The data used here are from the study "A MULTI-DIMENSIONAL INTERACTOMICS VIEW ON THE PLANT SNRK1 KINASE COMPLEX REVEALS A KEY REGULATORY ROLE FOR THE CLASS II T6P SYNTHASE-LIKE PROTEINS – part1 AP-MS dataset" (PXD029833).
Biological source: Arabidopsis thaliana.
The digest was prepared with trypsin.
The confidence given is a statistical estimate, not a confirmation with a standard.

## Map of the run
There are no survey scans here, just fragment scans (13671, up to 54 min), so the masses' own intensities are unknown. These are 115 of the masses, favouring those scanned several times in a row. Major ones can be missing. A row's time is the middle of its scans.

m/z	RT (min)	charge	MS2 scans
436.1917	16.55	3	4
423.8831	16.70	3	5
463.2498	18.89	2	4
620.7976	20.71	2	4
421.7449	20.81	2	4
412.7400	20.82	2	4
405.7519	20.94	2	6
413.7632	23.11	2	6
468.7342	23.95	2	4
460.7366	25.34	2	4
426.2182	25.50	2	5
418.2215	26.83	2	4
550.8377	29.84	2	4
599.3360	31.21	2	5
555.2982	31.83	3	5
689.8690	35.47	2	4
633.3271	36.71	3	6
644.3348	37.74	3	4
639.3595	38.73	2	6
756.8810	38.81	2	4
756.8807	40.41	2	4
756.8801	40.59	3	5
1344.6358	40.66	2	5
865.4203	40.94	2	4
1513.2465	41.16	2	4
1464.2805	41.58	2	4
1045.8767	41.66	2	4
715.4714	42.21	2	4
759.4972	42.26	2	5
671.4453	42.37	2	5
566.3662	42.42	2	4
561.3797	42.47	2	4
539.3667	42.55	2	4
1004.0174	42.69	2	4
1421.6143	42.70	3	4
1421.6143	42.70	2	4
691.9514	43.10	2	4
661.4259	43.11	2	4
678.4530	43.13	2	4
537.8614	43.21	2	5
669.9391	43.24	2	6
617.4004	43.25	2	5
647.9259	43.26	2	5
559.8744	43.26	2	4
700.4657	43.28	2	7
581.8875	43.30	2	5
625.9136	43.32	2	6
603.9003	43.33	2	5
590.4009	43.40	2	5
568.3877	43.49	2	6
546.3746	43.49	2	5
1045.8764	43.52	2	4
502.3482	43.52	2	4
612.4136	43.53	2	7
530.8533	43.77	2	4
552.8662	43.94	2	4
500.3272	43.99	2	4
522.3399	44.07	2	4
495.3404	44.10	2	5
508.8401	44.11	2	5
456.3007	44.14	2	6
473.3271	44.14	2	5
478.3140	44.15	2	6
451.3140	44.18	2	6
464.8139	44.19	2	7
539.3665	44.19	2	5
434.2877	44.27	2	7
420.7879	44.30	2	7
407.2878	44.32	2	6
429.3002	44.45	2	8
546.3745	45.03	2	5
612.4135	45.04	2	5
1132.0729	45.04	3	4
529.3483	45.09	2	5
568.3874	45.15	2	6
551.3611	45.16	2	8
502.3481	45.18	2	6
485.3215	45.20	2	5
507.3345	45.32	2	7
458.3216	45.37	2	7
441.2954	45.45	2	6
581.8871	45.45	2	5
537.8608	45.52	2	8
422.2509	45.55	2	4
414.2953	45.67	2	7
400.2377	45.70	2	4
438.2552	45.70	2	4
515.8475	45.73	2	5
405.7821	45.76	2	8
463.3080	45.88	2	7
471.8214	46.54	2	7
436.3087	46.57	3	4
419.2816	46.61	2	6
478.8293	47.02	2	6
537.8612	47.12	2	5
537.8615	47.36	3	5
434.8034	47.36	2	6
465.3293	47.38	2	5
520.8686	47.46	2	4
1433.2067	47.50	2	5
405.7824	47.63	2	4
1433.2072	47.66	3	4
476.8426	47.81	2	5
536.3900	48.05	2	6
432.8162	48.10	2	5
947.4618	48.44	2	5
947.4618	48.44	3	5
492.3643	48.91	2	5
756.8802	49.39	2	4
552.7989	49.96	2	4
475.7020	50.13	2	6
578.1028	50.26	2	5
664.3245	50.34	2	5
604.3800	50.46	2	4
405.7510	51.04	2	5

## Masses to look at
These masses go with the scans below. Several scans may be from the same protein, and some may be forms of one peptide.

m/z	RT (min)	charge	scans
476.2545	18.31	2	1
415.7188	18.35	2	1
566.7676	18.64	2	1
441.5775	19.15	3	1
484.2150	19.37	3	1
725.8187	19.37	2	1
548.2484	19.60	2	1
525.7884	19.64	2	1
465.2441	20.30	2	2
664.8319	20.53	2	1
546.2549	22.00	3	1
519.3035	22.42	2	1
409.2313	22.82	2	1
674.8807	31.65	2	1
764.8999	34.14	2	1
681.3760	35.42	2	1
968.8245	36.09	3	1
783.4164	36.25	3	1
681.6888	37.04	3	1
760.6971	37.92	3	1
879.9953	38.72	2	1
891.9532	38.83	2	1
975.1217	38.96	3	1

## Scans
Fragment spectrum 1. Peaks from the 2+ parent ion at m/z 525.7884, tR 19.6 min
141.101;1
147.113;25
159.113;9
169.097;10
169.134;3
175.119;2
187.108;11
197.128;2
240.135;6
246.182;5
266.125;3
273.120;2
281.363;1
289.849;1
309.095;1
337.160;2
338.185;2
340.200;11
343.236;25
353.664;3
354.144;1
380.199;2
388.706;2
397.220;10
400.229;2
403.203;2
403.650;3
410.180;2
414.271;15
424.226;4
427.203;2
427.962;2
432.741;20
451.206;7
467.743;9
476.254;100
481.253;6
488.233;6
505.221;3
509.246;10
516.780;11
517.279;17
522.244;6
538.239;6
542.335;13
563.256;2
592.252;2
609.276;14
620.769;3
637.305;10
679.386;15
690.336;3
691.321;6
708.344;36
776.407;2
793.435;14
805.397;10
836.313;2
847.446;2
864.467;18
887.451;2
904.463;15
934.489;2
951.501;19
Top hit: VSANHQAPVK 99%
Marked peaks: y9 2+ = 476.254; b7 = 708.344; y1 = 147.113; y3 = 343.236; y8 2+ = 432.741; y9 = 951.501; y8 = 864.467; precursor-NH3 2+ = 517.279; y6 = 679.386; y4 = 414.271; b9 = 904.463; y7 = 793.435; y5 = 542.335; precursor-H2O 2+ = 516.780; y6 2+ = 340.200; b2 = 187.108; b2-H2O = 169.097; b8 = 805.397; b5 = 509.246; b6 = 637.305; y7 2+ = 397.220; y9-NH3 2+ = 467.743; a2 = 159.113; internal-ANHQ = 451.206; b3-H2O = 240.135; a5 = 481.253; b7-NH3 = 691.321; y2 = 246.182; y8-NH3 2+ = 424.226; b7-H2O = 690.336; internal-HQ = 266.125; internal-PV-CO = 169.134; y7-NH3 = 776.407; b8 2+ = 403.203; internal-SANH = 410.180; y8-NH3 = 847.446; internal-SAN = 273.120; y7-NH3 2+ = 388.706; internal-HQA = 337.160; internal-PV = 197.128

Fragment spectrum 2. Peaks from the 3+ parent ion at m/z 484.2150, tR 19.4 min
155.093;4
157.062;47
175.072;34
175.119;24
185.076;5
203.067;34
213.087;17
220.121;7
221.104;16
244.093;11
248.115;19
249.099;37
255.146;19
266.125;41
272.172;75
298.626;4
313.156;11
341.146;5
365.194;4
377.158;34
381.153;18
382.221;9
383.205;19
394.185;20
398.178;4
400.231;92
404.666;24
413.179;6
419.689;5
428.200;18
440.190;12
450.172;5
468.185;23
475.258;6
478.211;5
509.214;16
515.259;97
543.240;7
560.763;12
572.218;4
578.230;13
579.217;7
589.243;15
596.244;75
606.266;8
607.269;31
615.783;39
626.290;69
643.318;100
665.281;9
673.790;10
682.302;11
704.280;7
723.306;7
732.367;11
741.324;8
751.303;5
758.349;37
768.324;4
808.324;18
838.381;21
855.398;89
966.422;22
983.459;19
Top hit: SDQHQPDQDQPR 99%
Marked peaks: y5 = 643.318; y4 = 515.259; y3 = 400.231; y7 = 855.398; y2 = 272.172; b5 = 596.244; y5-NH3 = 626.290; internal-QH = 266.125; y10-H2O 2+ = 615.783; y6 = 758.349; a2 = 175.072; b2 = 203.067; y1 = 175.119; b7 2+ = 404.666; b4 = 468.185; y8-NH3 = 966.422; internal-QHQ = 394.185; y2-NH3 = 255.146; y8 = 983.459; y3-NH3 = 383.205; b7 = 808.324; y7 2+ = 428.200; internal-DQH = 381.153; internal-PD = 213.087; internal-DQHQ = 509.214; b5-H2O = 578.230; a4 = 440.190; y9 2+ = 560.763; y11 2+ = 682.302; y5-H2O 2+ = 313.156; internal-DQ = 244.093; y11-NH3 2+ = 673.790; y3-H2O = 382.221; y6-NH3 = 741.324; b5-NH3 = 579.217; b4-H2O = 450.172; precursor-H2O 3+ = 478.211; y7-NH3 2+ = 419.689; internal-QPD = 341.146; b5 2+ = 298.626

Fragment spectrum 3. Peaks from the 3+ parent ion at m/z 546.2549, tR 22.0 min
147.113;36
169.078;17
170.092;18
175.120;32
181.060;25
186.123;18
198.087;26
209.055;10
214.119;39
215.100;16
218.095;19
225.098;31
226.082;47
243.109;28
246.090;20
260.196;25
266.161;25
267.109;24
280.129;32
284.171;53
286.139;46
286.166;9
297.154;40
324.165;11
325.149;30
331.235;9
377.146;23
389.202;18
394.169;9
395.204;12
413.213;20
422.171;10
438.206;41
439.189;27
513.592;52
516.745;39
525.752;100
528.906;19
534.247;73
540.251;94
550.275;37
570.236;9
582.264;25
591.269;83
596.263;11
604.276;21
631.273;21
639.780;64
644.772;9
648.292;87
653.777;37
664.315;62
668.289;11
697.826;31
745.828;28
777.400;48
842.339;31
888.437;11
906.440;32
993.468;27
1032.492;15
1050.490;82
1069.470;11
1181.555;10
Top hit: QNVNMGSEINHEHK 99%
Marked peaks: y9 2+ = 525.752; precursor-H2O 3+ = 540.251; y11 2+ = 648.292; y10 2+ = 591.269; y9 = 1050.490; y11-NH3 2+ = 639.780; y5 = 664.315; y2 = 284.171; y6 = 777.400; b2-NH3 = 226.082; b4-H2O = 438.206; internal-NV = 214.119; y9-H2O 2+ = 516.745; y4 = 550.275; y1 = 147.113; y7 = 906.440; y12 2+ = 697.826; b8-H2O = 842.339; b2-H2O = 225.098; b3-NH3 = 325.149; b13 2+ = 745.828; b2 = 243.109; b4-NH3 = 439.189; y8 = 993.468; y10-H2O 2+ = 582.264; y2-H2O = 266.161; internal-HE = 267.109; y3 = 413.213; internal-NM = 246.090; internal-NM-CO = 218.095; internal-NV-CO = 186.123; y6 2+ = 389.202; y9-H2O = 1032.492; y3-H2O = 395.204; b12-H2O 2+ = 668.289; b3-H2O = 324.165; y7-H2O = 888.437; b10-H2O = 1069.470; b5-NH3 = 570.236

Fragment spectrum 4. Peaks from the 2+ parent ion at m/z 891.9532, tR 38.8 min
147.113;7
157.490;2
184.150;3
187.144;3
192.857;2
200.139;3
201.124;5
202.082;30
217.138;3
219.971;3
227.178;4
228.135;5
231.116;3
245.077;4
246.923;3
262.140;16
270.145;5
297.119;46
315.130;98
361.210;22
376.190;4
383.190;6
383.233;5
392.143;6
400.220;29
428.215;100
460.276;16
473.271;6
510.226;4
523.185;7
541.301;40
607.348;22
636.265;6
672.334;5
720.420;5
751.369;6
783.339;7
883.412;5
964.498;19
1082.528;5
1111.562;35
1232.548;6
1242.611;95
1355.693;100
Top hit: (ac)-ASNIIMFEDIFVVDK 99%
Marked peaks: y11 = 1355.693; b4 = 428.215; b3 = 315.130; y10 = 1242.611; b3-H2O = 297.119; b5 = 541.301; y9 = 1111.562; internal-SN = 202.082; a4 = 400.220; y5 = 607.348; y3 = 361.210; y8 = 964.498; y2 = 262.140; y4 = 460.276; y1 = 147.113; internal-MFED = 523.185; internal-FED = 392.143; internal-NI = 228.135; b6 = 672.334; internal-ED = 245.077; internal-NI-CO = 200.139

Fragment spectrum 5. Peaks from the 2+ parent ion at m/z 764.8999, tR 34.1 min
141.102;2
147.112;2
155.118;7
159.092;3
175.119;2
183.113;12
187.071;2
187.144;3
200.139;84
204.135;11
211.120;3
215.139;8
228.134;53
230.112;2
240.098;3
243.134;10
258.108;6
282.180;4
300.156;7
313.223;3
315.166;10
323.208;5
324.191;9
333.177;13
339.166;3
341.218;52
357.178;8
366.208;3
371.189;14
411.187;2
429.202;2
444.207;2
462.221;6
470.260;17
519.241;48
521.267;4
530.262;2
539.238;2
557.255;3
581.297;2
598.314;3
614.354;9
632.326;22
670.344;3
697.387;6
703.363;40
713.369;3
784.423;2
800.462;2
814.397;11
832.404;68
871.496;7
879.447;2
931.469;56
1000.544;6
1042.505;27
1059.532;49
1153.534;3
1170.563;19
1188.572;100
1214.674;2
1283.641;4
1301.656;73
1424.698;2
Top hit: NLLEQVEALGEEGK 99%
Marked peaks: y11 = 1188.572; a2 = 200.139; y12 = 1301.656; y8 = 832.404; y9 = 931.469; b2 = 228.134; b3 = 341.218; y10 = 1059.532; y5 = 519.241; y7 = 703.363; y10-NH3 = 1042.505; y6 = 632.326; y11-H2O = 1170.563; b4 = 470.260; internal-LEQ = 371.189; y3 = 333.177; y2 = 204.135; y8-H2O = 814.397; internal-LE = 243.134; y3-H2O = 315.166; b3-NH3 = 324.191; internal-EQV = 357.178; internal-LE-CO = 215.139; internal-VEA = 300.156; b6 = 697.387; internal-EQ = 258.108; y4 = 462.221; b3-H2O = 323.208; y10-H2O 2+ = 521.267; y12-H2O = 1283.641; b5 = 598.314; internal-EQ-H2O = 240.098; a3 = 313.223; internal-EQV-H2O = 339.166; internal-EQ-CO = 230.112; internal-GE = 187.071; b5-NH3 = 581.297; y1 = 147.112; y4-H2O = 444.207

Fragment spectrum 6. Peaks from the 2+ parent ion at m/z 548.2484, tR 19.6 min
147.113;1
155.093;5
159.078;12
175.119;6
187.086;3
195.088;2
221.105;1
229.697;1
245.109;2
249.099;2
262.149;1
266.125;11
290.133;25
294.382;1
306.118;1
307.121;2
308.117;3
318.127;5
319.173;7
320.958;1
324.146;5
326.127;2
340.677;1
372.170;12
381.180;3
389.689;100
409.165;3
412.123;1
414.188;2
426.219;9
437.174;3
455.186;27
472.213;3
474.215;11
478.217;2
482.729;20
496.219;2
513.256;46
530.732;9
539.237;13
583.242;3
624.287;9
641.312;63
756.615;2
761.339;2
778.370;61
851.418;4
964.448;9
Top hit: MWHQGHGSR 99%
Marked peaks: y7 2+ = 389.689; y6 = 641.312; y7 = 778.370; y5 = 513.256; b3 = 455.186; a2 = 290.133; y8 2+ = 482.729; y8-NH3 2+ = 474.215; internal-HQ = 266.125; y8 = 964.448; y6-NH3 = 624.287; y3 = 319.173; y1 = 175.119; b2 = 318.127; internal-WH = 324.146; b4 = 583.242; b3-H2O = 437.174; b7-NH3 2+ = 409.165; y7-NH3 2+ = 381.180; y7-NH3 = 761.339; internal-GH = 195.088; y2 = 262.149

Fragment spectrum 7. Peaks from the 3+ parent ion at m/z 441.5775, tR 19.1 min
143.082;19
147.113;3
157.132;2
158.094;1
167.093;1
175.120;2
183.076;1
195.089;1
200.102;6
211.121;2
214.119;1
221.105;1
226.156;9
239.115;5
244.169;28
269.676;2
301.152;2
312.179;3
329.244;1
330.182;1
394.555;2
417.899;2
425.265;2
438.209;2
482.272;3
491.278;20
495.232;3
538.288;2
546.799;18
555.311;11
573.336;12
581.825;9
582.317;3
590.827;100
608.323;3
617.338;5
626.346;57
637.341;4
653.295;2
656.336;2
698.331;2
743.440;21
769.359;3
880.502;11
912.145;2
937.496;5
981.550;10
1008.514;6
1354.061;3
Top hit: AAAQTHGISNKPK 99%
Marked peaks: y11 2+ = 590.827; y12 2+ = 626.346; y2 = 244.169; y7 = 743.440; y9 2+ = 491.278; b2 = 143.082; y10-NH3 2+ = 546.799; y5 = 573.336; y8 = 880.502; y10 2+ = 555.311; y9 = 981.550; y11-H2O 2+ = 581.825; y2-H2O = 226.156; internal-AQ = 200.102; internal-TH = 239.115; y12-H2O 2+ = 617.338; y1 = 147.113; y9-H2O 2+ = 482.272; y11-NH3 2+ = 582.317; internal-AQTH = 438.209; internal-TH-CO = 211.121; y12 3+ = 417.899; internal-AQT = 301.152; internal-TH-H2O = 221.105; internal-HG = 195.089; internal-HG-CO = 167.093; b3 = 214.119

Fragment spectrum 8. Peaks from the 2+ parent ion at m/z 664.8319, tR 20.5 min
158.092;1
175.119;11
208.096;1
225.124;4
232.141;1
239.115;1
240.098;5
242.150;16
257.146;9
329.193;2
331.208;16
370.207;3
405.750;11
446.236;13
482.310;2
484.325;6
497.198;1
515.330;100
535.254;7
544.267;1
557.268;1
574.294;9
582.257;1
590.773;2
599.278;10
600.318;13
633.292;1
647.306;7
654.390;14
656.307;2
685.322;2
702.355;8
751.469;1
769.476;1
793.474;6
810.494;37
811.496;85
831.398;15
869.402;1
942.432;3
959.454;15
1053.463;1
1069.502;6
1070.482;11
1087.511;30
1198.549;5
Top hit: LQQQEQQN(deam)GVR 99%
Marked peaks: y9 = 1087.511; b2 = 242.150; y3 = 331.208; y7 = 831.398; y8 = 959.454; y4 = 446.236; y1 = 175.119; y9-NH3 = 1070.482; y10-H2O 2+ = 599.278; y5 = 574.294; y6 = 702.355; y9-H2O 2+ = 535.254; y9-H2O = 1069.502; y10-NH3 = 1198.549; b2-NH3 = 225.124; y8-NH3 = 942.432; b3 = 370.207; y6-NH3 = 685.322; y5-NH3 = 557.268; y1-NH3 = 158.092

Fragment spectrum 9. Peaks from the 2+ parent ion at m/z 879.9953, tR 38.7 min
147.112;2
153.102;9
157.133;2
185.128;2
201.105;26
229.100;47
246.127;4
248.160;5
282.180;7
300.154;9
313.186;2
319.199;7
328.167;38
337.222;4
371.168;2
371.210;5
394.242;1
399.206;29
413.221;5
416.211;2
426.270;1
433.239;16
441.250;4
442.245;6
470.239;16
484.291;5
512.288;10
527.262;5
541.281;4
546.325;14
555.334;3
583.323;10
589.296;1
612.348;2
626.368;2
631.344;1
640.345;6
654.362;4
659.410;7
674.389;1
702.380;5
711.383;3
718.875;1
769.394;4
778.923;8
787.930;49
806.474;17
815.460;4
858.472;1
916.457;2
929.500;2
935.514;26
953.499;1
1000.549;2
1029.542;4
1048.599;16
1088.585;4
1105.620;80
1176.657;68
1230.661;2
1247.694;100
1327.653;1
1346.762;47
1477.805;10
Top hit: LAPMVAAGLEFLLNATK 99%
Marked peaks: y12 = 1247.694; y10 = 1105.620; y11 = 1176.657; y15 2+ = 787.930; internal-PM = 229.100; y13 = 1346.762; internal-PMV = 328.167; internal-APMV = 399.206; y8 = 935.514; internal-PM-CO = 201.105; y7 = 806.474; internal-PMVAA = 470.239; y4 = 433.239; y9 = 1048.599; y5 = 546.325; y14 = 1477.805; b5 = 512.288; b6 = 583.323; internal-GLE = 300.154; y15-H2O 2+ = 778.923; y6 = 659.410; b3 = 282.180; y3 = 319.199; a5 = 484.291; y2 = 248.160; b4 = 413.221; internal-PMVAAG = 527.262; b7 = 654.362; y10-NH3 = 1088.585; a6 = 555.334; b8 = 711.383; y12-NH3 = 1230.661; a2 = 157.133; b2 = 185.128; y4-NH3 = 416.211; internal-AAGL = 313.186; y1 = 147.112; a7 = 626.368

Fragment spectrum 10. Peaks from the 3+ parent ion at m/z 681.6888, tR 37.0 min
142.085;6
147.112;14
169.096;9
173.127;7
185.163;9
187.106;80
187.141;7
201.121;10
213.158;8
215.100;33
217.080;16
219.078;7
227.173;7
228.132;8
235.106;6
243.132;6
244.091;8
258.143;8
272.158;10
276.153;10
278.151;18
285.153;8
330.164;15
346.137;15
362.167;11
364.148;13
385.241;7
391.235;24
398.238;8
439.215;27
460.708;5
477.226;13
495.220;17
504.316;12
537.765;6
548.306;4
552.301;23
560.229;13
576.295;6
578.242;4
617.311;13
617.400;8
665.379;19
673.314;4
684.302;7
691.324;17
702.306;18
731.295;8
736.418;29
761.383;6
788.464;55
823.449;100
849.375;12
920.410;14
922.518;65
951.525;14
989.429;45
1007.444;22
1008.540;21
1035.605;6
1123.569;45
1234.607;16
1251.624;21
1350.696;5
Top hit: DVFSELVQDGYGNLIIMK as its M+2 isotope 90%
Marked peaks: a2 = 187.106; y7 = 788.464; y10 = 1123.569; b2 = 215.100; y3 = 391.235; y11 = 1251.624; y9 = 1008.540; y2 = 278.151; b6 = 691.324; y11-NH3 = 1234.607; internal-SEL = 330.164; internal-FSE-H2O = 346.137; y1 = 147.112; y8 = 951.525; b5-H2O = 560.229; internal-FSE = 364.148; y11-H2O 2+ = 617.311; y4 = 504.316; b3 = 362.167; y5 = 617.400; internal-GNL = 285.153; internal-GNLI = 398.238; y12 = 1350.696; b5 = 578.242; b6-H2O = 673.314
Probably mixed in: DMKPETFASLVSAILYEK (3+, m/z 681.36): y2 = 276.153; y3 = 439.215; y4 = 552.301; y5 = 665.379; b6 = 702.306; y6 = 736.418; y7 = 823.449; b7 = 849.375; b8 = 920.410; y8 = 922.518; b9 = 1007.444; y9 = 1035.605

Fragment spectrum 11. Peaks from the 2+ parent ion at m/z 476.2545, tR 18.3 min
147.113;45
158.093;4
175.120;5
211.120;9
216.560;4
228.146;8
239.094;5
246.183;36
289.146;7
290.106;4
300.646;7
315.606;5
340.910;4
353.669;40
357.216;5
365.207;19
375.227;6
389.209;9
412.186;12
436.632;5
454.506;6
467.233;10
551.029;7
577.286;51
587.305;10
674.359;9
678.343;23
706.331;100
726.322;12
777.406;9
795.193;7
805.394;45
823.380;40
Top hit: ARHPDEVK 98%
Marked peaks: b6 = 706.331; b5 = 577.286; b7 = 805.394; y1 = 147.113; b6 2+ = 353.669; y2 = 246.183; b3 = 365.207; y5 = 587.305; b2-NH3 = 211.120; a7 = 777.406; b2 = 228.146; b5 2+ = 289.146; y3 = 375.227; y3-H2O = 357.216

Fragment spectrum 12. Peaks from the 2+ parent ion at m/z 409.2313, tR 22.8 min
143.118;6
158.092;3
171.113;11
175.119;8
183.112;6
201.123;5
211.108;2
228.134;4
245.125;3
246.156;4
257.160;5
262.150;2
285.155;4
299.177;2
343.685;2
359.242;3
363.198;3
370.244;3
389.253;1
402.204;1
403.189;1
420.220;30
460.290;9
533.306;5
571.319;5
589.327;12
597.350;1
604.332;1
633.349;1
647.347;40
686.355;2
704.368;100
Top hit: LGGGLGTSR 99%
Marked peaks: y8 = 704.368; y7 = 647.347; y4 = 420.220; b2 = 171.113; y1 = 175.119; a2 = 143.118; y5 = 533.306; a4 = 257.160; b4 = 285.155; b3 = 228.134; y3 = 363.198; y2-NH3 = 245.125; y1-NH3 = 158.092; y2 = 262.150; y8-H2O = 686.355; y8-H2O 2+ = 343.685; y4-NH3 = 403.189

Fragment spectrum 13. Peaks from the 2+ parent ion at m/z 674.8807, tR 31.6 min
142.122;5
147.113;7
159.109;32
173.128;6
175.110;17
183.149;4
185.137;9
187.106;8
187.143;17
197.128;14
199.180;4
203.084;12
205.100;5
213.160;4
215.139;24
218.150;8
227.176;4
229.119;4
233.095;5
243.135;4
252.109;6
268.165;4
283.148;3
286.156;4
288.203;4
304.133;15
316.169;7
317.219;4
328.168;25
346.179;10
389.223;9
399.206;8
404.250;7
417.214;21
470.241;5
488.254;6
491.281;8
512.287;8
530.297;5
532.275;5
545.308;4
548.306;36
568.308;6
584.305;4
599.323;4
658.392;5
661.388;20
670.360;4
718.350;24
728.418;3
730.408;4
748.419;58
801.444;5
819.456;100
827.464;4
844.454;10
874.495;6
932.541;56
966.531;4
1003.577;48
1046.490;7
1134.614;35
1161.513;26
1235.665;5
Top hit: LTMALASIGSSVAK 99%
Marked peaks: y9 = 819.456; y8 = 748.419; y10 = 932.541; y11 = 1003.577; y6 = 548.306; y12 = 1134.614; b3-H2O = 328.168; b2 = 215.139; b4 = 417.214; y7 = 661.388; a2 = 187.143; internal-TMA = 304.133; b2-H2O = 197.128; internal-MA = 203.084; b3 = 346.179; a4 = 389.223; internal-SV = 187.106; y2 = 218.150; b4-H2O = 399.206; b5-H2O = 512.287; y5 = 491.281; internal-MAL = 316.169; y1 = 147.113; y4 = 404.250; y13 = 1235.665; b5 = 530.297; internal-TM-CO = 205.100; internal-TM = 233.095; y3 = 317.219; b7-H2O = 670.360; y8-H2O = 730.408

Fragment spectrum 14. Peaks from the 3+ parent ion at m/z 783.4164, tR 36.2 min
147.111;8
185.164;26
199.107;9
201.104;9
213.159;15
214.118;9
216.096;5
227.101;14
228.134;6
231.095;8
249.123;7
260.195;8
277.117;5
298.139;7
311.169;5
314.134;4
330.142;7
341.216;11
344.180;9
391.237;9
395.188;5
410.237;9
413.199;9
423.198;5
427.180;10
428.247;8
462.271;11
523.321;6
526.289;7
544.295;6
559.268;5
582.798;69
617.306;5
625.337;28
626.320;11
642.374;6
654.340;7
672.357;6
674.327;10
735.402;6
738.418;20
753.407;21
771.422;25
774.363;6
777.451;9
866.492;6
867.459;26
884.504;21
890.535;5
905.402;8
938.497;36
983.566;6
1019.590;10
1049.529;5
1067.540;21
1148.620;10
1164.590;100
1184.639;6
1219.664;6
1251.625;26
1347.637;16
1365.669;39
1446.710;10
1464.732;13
Top hit: IVQSLTEIVNSPEAEIYAMLK 99%
Marked peaks: y10 = 1164.590; y10 2+ = 582.798; y12 = 1365.669; y8 = 938.497; y5 = 625.337; a2 = 185.164; y7 = 867.459; y11 = 1251.625; b7 = 771.422; b8 = 884.504; b7-H2O = 753.407; y9 = 1067.540; y6 = 738.418; b2 = 213.159; internal-PE = 227.101; y13 = 1464.732; b3 = 341.216; y11 2+ = 626.320; y4 = 462.271; y12-H2O 2+ = 674.327; y13-H2O = 1446.710; internal-PEAE = 427.180; internal-LTE = 344.180; internal-VN = 214.118; internal-PE-CO = 199.107; b4-H2O = 410.237; y3 = 391.237; y2 = 260.195; internal-TE = 231.095; b4 = 428.247; y1 = 147.111; internal-PEA = 298.139; b9 = 983.566; b11 = 1184.639; b6 = 642.374; internal-VQ = 228.134; b8-H2O = 866.492; b5-H2O = 523.321; y9-H2O = 1049.529; y11-H2O 2+ = 617.306; internal-QS = 216.096; internal-SPE = 314.134

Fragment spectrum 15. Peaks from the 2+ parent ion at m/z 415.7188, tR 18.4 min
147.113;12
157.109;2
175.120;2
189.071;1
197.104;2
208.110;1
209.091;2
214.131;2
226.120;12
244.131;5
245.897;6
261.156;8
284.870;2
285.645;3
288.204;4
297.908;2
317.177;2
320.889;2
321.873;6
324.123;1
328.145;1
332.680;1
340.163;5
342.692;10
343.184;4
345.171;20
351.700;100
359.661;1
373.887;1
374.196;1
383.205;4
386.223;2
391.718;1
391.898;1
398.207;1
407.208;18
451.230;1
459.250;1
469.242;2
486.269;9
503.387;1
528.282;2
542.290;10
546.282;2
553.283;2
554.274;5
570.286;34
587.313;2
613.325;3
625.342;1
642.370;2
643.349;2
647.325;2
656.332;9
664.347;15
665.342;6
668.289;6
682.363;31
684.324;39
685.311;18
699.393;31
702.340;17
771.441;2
Top hit: MGRPQNK 98%
Marked peaks: b6 = 684.324; b5 = 570.286; y6 = 699.393; y6-NH3 = 682.363; b3 = 345.171; precursor-NH3 2+ = 407.208; internal-PQ = 226.120; y1 = 147.113; a5 = 542.290; a6 = 656.332; y4 = 486.269; y2 = 261.156; y2-NH3 = 244.131; internal-PQN = 340.163; b5 2+ = 285.645; a3 = 317.177; y4-NH3 = 469.242; y5 = 642.370; internal-GR = 214.131; y5-NH3 = 625.342; b3-NH3 = 328.145; b2 = 189.071

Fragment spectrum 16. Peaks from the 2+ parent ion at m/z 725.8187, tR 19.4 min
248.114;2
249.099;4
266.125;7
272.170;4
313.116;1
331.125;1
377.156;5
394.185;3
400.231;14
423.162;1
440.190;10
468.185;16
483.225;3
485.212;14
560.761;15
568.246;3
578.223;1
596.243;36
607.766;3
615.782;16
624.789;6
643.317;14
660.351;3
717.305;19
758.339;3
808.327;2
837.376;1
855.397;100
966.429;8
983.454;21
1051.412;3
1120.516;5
The same neutral mass as scan 2, at another charge and at about the same time. Shared peaks include scan 2's b7, y2, y3, y5, y6, y7, y8 and y9 2+.
Top hit: SDQHQPDQDQPR 99%
Marked peaks: y7 = 855.397; b5 = 596.243; y8 = 983.454; precursor-NH3 2+ = 717.305; y10-H2O 2+ = 615.782; b4 = 468.185; y9 2+ = 560.761; y3 = 400.231; y5 = 643.317; a4 = 440.190; y8-NH3 = 966.429; internal-QH = 266.125; y10 2+ = 624.789; y9 = 1120.516; y2 = 272.170; b9 = 1051.412; internal-QHQ = 394.185; y8-H2O 2+ = 483.225; a5 = 568.246; y6 = 758.339; b7 = 808.327; b3 = 331.125; b3-H2O = 313.116

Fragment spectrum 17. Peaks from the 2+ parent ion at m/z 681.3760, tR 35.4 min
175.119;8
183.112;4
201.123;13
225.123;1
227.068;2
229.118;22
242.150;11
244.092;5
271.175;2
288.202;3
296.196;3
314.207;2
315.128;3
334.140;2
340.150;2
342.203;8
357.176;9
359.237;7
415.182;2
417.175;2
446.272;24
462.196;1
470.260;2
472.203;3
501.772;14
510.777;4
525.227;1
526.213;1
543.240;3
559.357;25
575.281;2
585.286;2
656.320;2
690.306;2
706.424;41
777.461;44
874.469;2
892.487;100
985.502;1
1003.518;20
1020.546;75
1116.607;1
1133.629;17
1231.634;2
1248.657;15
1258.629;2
Top hit: EVLAGDVKIFDR 70%
Marked peaks: y7 = 892.487; y9 = 1020.546; y6 = 777.461; b2 = 229.118; y9-NH3 = 1003.518; y10 = 1133.629; y9-H2O 2+ = 501.772; a2 = 201.123; internal-LAG = 242.150; internal-LAGD = 357.176; b3 = 342.203; y1 = 175.119; internal-AGD = 244.092; y9 2+ = 510.777; y7-H2O = 874.469; b6 = 585.286; a3 = 314.207; b5 = 470.260; y10-NH3 = 1116.607

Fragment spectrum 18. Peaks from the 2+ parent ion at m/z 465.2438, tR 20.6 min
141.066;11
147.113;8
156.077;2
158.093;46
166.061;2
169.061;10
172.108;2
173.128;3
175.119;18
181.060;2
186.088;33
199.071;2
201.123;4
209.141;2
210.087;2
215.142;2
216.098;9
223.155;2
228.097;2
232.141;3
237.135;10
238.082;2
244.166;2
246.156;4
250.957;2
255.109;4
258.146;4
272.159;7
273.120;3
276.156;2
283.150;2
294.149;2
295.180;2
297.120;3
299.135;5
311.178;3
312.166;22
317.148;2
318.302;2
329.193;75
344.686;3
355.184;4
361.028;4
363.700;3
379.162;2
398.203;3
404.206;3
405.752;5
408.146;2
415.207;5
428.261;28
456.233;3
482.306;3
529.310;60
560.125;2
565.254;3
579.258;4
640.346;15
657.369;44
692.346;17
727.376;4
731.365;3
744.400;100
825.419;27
Top hit: NASQTVPGR 99%
Marked peaks: y7 = 744.400; y3 = 329.193; y5 = 529.310; a2 = 158.093; y6 = 657.369; b2 = 186.088; y4 = 428.261; y3-NH3 = 312.166; y1 = 175.119; y6-NH3 = 640.346; b2-NH3 = 169.061; internal-SQ = 216.098; internal-SQT-H2O = 299.135; y7-NH3 = 727.376; b3-H2O = 255.109; internal-TV = 201.123; y2 = 232.141; b3 = 273.120; y7-H2O 2+ = 363.700; internal-TV-CO = 173.128; internal-SQT = 317.148

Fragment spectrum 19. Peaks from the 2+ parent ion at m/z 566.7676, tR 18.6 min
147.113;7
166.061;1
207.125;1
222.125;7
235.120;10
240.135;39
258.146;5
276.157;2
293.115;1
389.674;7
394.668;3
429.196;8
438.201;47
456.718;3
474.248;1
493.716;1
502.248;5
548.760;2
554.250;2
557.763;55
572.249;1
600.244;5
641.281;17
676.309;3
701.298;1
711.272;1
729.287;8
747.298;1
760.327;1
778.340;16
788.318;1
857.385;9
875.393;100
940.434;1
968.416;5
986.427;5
Top hit: EKPHSDYEK 99%
Marked peaks: y7 = 875.393; precursor-H2O 2+ = 557.763; y7 2+ = 438.201; b2-H2O = 240.135; y5 = 641.281; y6 = 778.340; internal-PH = 235.120; b7 = 857.385; internal-PHSDYE = 729.287; b7 2+ = 429.196; y1 = 147.113; y6 2+ = 389.674; internal-PHSDY = 600.244; y8 2+ = 502.248; b8 = 986.427; b2 = 258.146; b8-H2O = 968.416; b6-H2O = 676.309; y4 = 554.250; y2 = 276.157; y6-H2O = 760.327; b4-H2O = 474.248; internal-YE = 293.115; b8 2+ = 493.716; internal-PH-CO = 207.125

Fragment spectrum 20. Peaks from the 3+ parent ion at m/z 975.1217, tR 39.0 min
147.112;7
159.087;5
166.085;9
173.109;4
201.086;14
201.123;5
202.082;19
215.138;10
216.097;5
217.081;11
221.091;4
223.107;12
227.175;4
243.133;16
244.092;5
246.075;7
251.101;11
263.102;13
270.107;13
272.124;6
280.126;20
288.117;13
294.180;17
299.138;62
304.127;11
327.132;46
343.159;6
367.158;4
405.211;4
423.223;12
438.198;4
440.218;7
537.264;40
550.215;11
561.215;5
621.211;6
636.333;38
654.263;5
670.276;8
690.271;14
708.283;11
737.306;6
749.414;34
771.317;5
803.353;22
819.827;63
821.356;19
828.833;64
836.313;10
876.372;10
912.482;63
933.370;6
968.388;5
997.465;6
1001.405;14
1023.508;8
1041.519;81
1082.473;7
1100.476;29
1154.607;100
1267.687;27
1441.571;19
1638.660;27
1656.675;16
Top hit: ATN(deam)GDTFLGGEDFDNTLLEYLVNEFK 95%
Marked peaks: y9 = 1154.607; y8 = 1041.519; y7 = 912.482; b4-H2O = 327.132; y4 = 537.264; y5 = 636.333; y6 = 749.414; b16-H2O = 1638.660; y10 = 1267.687; b8-H2O = 803.353; b14 = 1441.571; b8 = 821.356; y2 = 294.180; b16 = 1656.675; internal-LE = 243.133; b7-H2O = 690.271; b3-H2O = 270.107; b3 = 288.117; internal-DF = 263.102; y3 = 423.223; b7 = 708.283; internal-TN(deam) = 217.081; internal-TL = 215.138; y1 = 147.112; internal-VNE = 343.159; b6 = 561.215; internal-NT = 216.097; internal-NE = 244.092; y3-H2O = 405.211; internal-LL = 227.175

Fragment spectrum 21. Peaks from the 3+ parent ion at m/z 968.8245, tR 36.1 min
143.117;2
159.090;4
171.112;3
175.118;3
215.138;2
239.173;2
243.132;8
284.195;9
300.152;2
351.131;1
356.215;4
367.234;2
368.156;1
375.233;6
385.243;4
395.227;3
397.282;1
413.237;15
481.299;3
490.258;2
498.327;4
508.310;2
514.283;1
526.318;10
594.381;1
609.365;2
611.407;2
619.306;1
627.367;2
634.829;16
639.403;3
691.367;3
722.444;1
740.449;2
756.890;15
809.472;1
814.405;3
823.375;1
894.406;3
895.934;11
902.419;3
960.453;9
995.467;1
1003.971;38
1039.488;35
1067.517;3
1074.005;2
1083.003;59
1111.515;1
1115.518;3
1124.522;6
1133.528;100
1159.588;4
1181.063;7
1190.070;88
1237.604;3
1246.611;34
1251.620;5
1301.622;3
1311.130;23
Top hit: GLLEILTSASEYDMIPIRPGEEDTVR 99%
Marked peaks: y20 2+ = 1133.528; y21 2+ = 1190.070; y19 2+ = 1083.003; y17 2+ = 1003.971; y18 2+ = 1039.488; y22 2+ = 1246.611; y23 2+ = 1311.130; y11 2+ = 634.829; y13 2+ = 756.890; b4 = 413.237; y15 2+ = 895.934; b5 = 526.318; b3 = 284.195; y16 2+ = 960.453; internal-LE = 243.132; y21-H2O 2+ = 1181.063; y3 = 375.233; y20-H2O 2+ = 1124.522; y11-NH3 = 1251.620; a5 = 498.327; a4 = 385.243; internal-LLE = 356.215; b2 = 171.112; y1 = 175.118; y8 = 902.419; y22-H2O 2+ = 1237.604; y14 2+ = 814.405; b6 = 639.403; b4-H2O = 395.227; y12 2+ = 691.367; y19-H2O 2+ = 1074.005; internal-LT = 215.138; a2 = 143.117; b7 = 740.449; b5-H2O = 508.310; y4 = 490.258; a6 = 611.407; b8-H2O = 809.472; b7-H2O = 722.444; y5 = 619.306; y17-NH3 2+ = 995.467

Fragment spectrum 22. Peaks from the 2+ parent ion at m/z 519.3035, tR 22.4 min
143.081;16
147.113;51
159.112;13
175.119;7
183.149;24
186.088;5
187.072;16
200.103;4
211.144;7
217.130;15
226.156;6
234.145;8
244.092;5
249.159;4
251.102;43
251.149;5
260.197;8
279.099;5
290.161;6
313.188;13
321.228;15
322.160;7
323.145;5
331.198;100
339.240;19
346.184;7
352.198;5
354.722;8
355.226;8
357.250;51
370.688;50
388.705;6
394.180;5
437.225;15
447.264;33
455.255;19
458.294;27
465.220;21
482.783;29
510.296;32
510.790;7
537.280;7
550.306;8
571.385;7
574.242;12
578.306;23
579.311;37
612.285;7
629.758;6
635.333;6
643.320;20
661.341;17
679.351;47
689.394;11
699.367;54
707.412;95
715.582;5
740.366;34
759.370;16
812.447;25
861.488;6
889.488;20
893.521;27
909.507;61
Top hit: KPIGPVDPSK 98%
Marked peaks: y3 = 331.198; b7 = 707.412; y9 = 909.507; y7 = 699.367; y1 = 147.113; internal-PIGPVD = 579.311; precursor-H2O 2+ = 510.296; y8 = 812.447; internal-PI-CO = 183.149; b3 = 339.240; y9 2+ = 455.255; b3-H2O = 321.228; y3-H2O = 313.188; b7-H2O = 689.394; y2 = 234.145; internal-PI = 211.144; precursor-NH3 2+ = 510.790; b2 = 226.156

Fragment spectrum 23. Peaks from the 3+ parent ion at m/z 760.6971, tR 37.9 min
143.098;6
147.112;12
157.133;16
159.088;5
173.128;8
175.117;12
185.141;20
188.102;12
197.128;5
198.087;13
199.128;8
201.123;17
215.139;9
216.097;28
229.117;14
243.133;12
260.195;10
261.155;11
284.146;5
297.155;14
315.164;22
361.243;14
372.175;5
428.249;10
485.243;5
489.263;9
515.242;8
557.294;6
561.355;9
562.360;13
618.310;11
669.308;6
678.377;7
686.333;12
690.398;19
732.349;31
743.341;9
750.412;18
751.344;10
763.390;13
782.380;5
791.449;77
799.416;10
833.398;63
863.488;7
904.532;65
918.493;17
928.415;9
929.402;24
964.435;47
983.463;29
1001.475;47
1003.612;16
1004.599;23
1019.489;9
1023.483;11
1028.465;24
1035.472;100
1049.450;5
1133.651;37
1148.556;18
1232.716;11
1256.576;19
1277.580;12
Top hit: NTVLEELSDMIAMTNEDLNK 99%
Marked peaks: y9 = 1035.472; y7 = 833.398; y8 = 964.435; b9 = 1001.475; y6 = 732.349; y17 2+ = 983.463; b2 = 216.097; b3 = 315.164; y10 = 1148.556; internal-TV = 201.123; b3-H2O = 297.155; internal-DL = 229.117; b2-H2O = 198.087; internal-LE = 243.133; y1 = 147.112; a2 = 188.102; b6 = 686.333; y5 = 618.310; y2 = 261.155; b7 = 799.416; b4 = 428.249; internal-LE-CO = 215.139; y4 = 489.263; internal-TV-CO = 173.128; b6-NH3 = 669.308; b5 = 557.294; internal-LEE = 372.175

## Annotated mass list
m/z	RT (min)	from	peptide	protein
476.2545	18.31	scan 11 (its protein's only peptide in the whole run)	ARHPDEVK	POLA (rests on one peptide)
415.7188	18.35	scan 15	MGRPQNK	GBF-interacting protein 1 N-terminal domain-containing protein (A0A178WAI2)
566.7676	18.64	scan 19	EKPHSDYEK	hypothetical protein (A0A7G2ESJ9)
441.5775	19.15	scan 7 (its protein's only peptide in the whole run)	AAAQTHGISNKPK	Transcription initiation factor IIE subunit beta (A0A178UVI2) (rests on one peptide)
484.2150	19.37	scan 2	SDQHQPDQDQPR	ERF113
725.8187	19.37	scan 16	SDQHQPDQDQPR	ERF113
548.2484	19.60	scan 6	MWHQGHGSR	GBF-interacting protein 1 N-terminal domain-containing protein (A0A178WAI2)
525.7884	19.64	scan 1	VSANHQAPVK	GBF-interacting protein 1 N-terminal domain-containing protein (A0A178WAI2)
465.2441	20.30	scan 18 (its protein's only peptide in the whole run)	NASQTVPGR	MBP2C (rests on one peptide)
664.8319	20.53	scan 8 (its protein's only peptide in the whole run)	LQQQEQQN(deam)GVR	POSF21 (rests on one peptide)
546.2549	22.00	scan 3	QNVNMGSEINHEHK	GBF-interacting protein 1 N-terminal domain-containing protein (A0A178WAI2)
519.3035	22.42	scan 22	KPIGPVDPSK	hypothetical protein (A0A7G2ESJ9)
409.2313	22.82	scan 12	LGGGLGTSR	RNU1
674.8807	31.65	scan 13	LTMALASIGSSVAK	TUFA
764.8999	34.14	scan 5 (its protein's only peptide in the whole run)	NLLEQVEALGEEGK	LUC7RL (rests on one peptide)
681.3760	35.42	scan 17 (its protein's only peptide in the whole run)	EVLAGDVKIFDR (uncertain)	hypothetical protein (A0A7G2FCY5), if the peptide is right (rests on one peptide)
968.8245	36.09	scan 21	GLLEILTSASEYDMIPIRPGEEDTVR	BRR2A
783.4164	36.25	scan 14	IVQSLTEIVNSPEAEIYAMLK	GBF-interacting protein 1 N-terminal domain-containing protein (A0A178WAI2)
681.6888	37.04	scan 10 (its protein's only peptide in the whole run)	DVFSELVQDGYGNLIIMK as its M+2 isotope	SMC3 (rests on one peptide)
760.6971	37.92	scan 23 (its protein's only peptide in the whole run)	NTVLEELSDMIAMTNEDLNK	FDM1 (rests on one peptide)
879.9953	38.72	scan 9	LAPMVAAGLEFLLNATK	Importin N-terminal domain-containing protein (A0A654F5A9)
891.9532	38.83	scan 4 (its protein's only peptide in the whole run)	(ac)-ASNIIMFEDIFVVDK	NRPB8B (rests on one peptide)
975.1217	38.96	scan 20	ATN(deam)GDTFLGGEDFDNTLLEYLVNEFK	HSP70-9

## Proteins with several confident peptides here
- Scans 1, 3, 6, 14 and 15: 5 peptides of GBF-interacting protein 1 N-terminal domain-containing protein (At1g29370, A0A178WAI2). These scans cover residues 24-44, 199-205, 209-232 and 729-737 of its 831 residues.
- Scans 19 and 22: 2 peptides of hypothetical protein (AT9943_LOCUS11890, A0A7G2ESJ9). These scans cover residues 485-494 and 1313-1321 of its 1388 residues.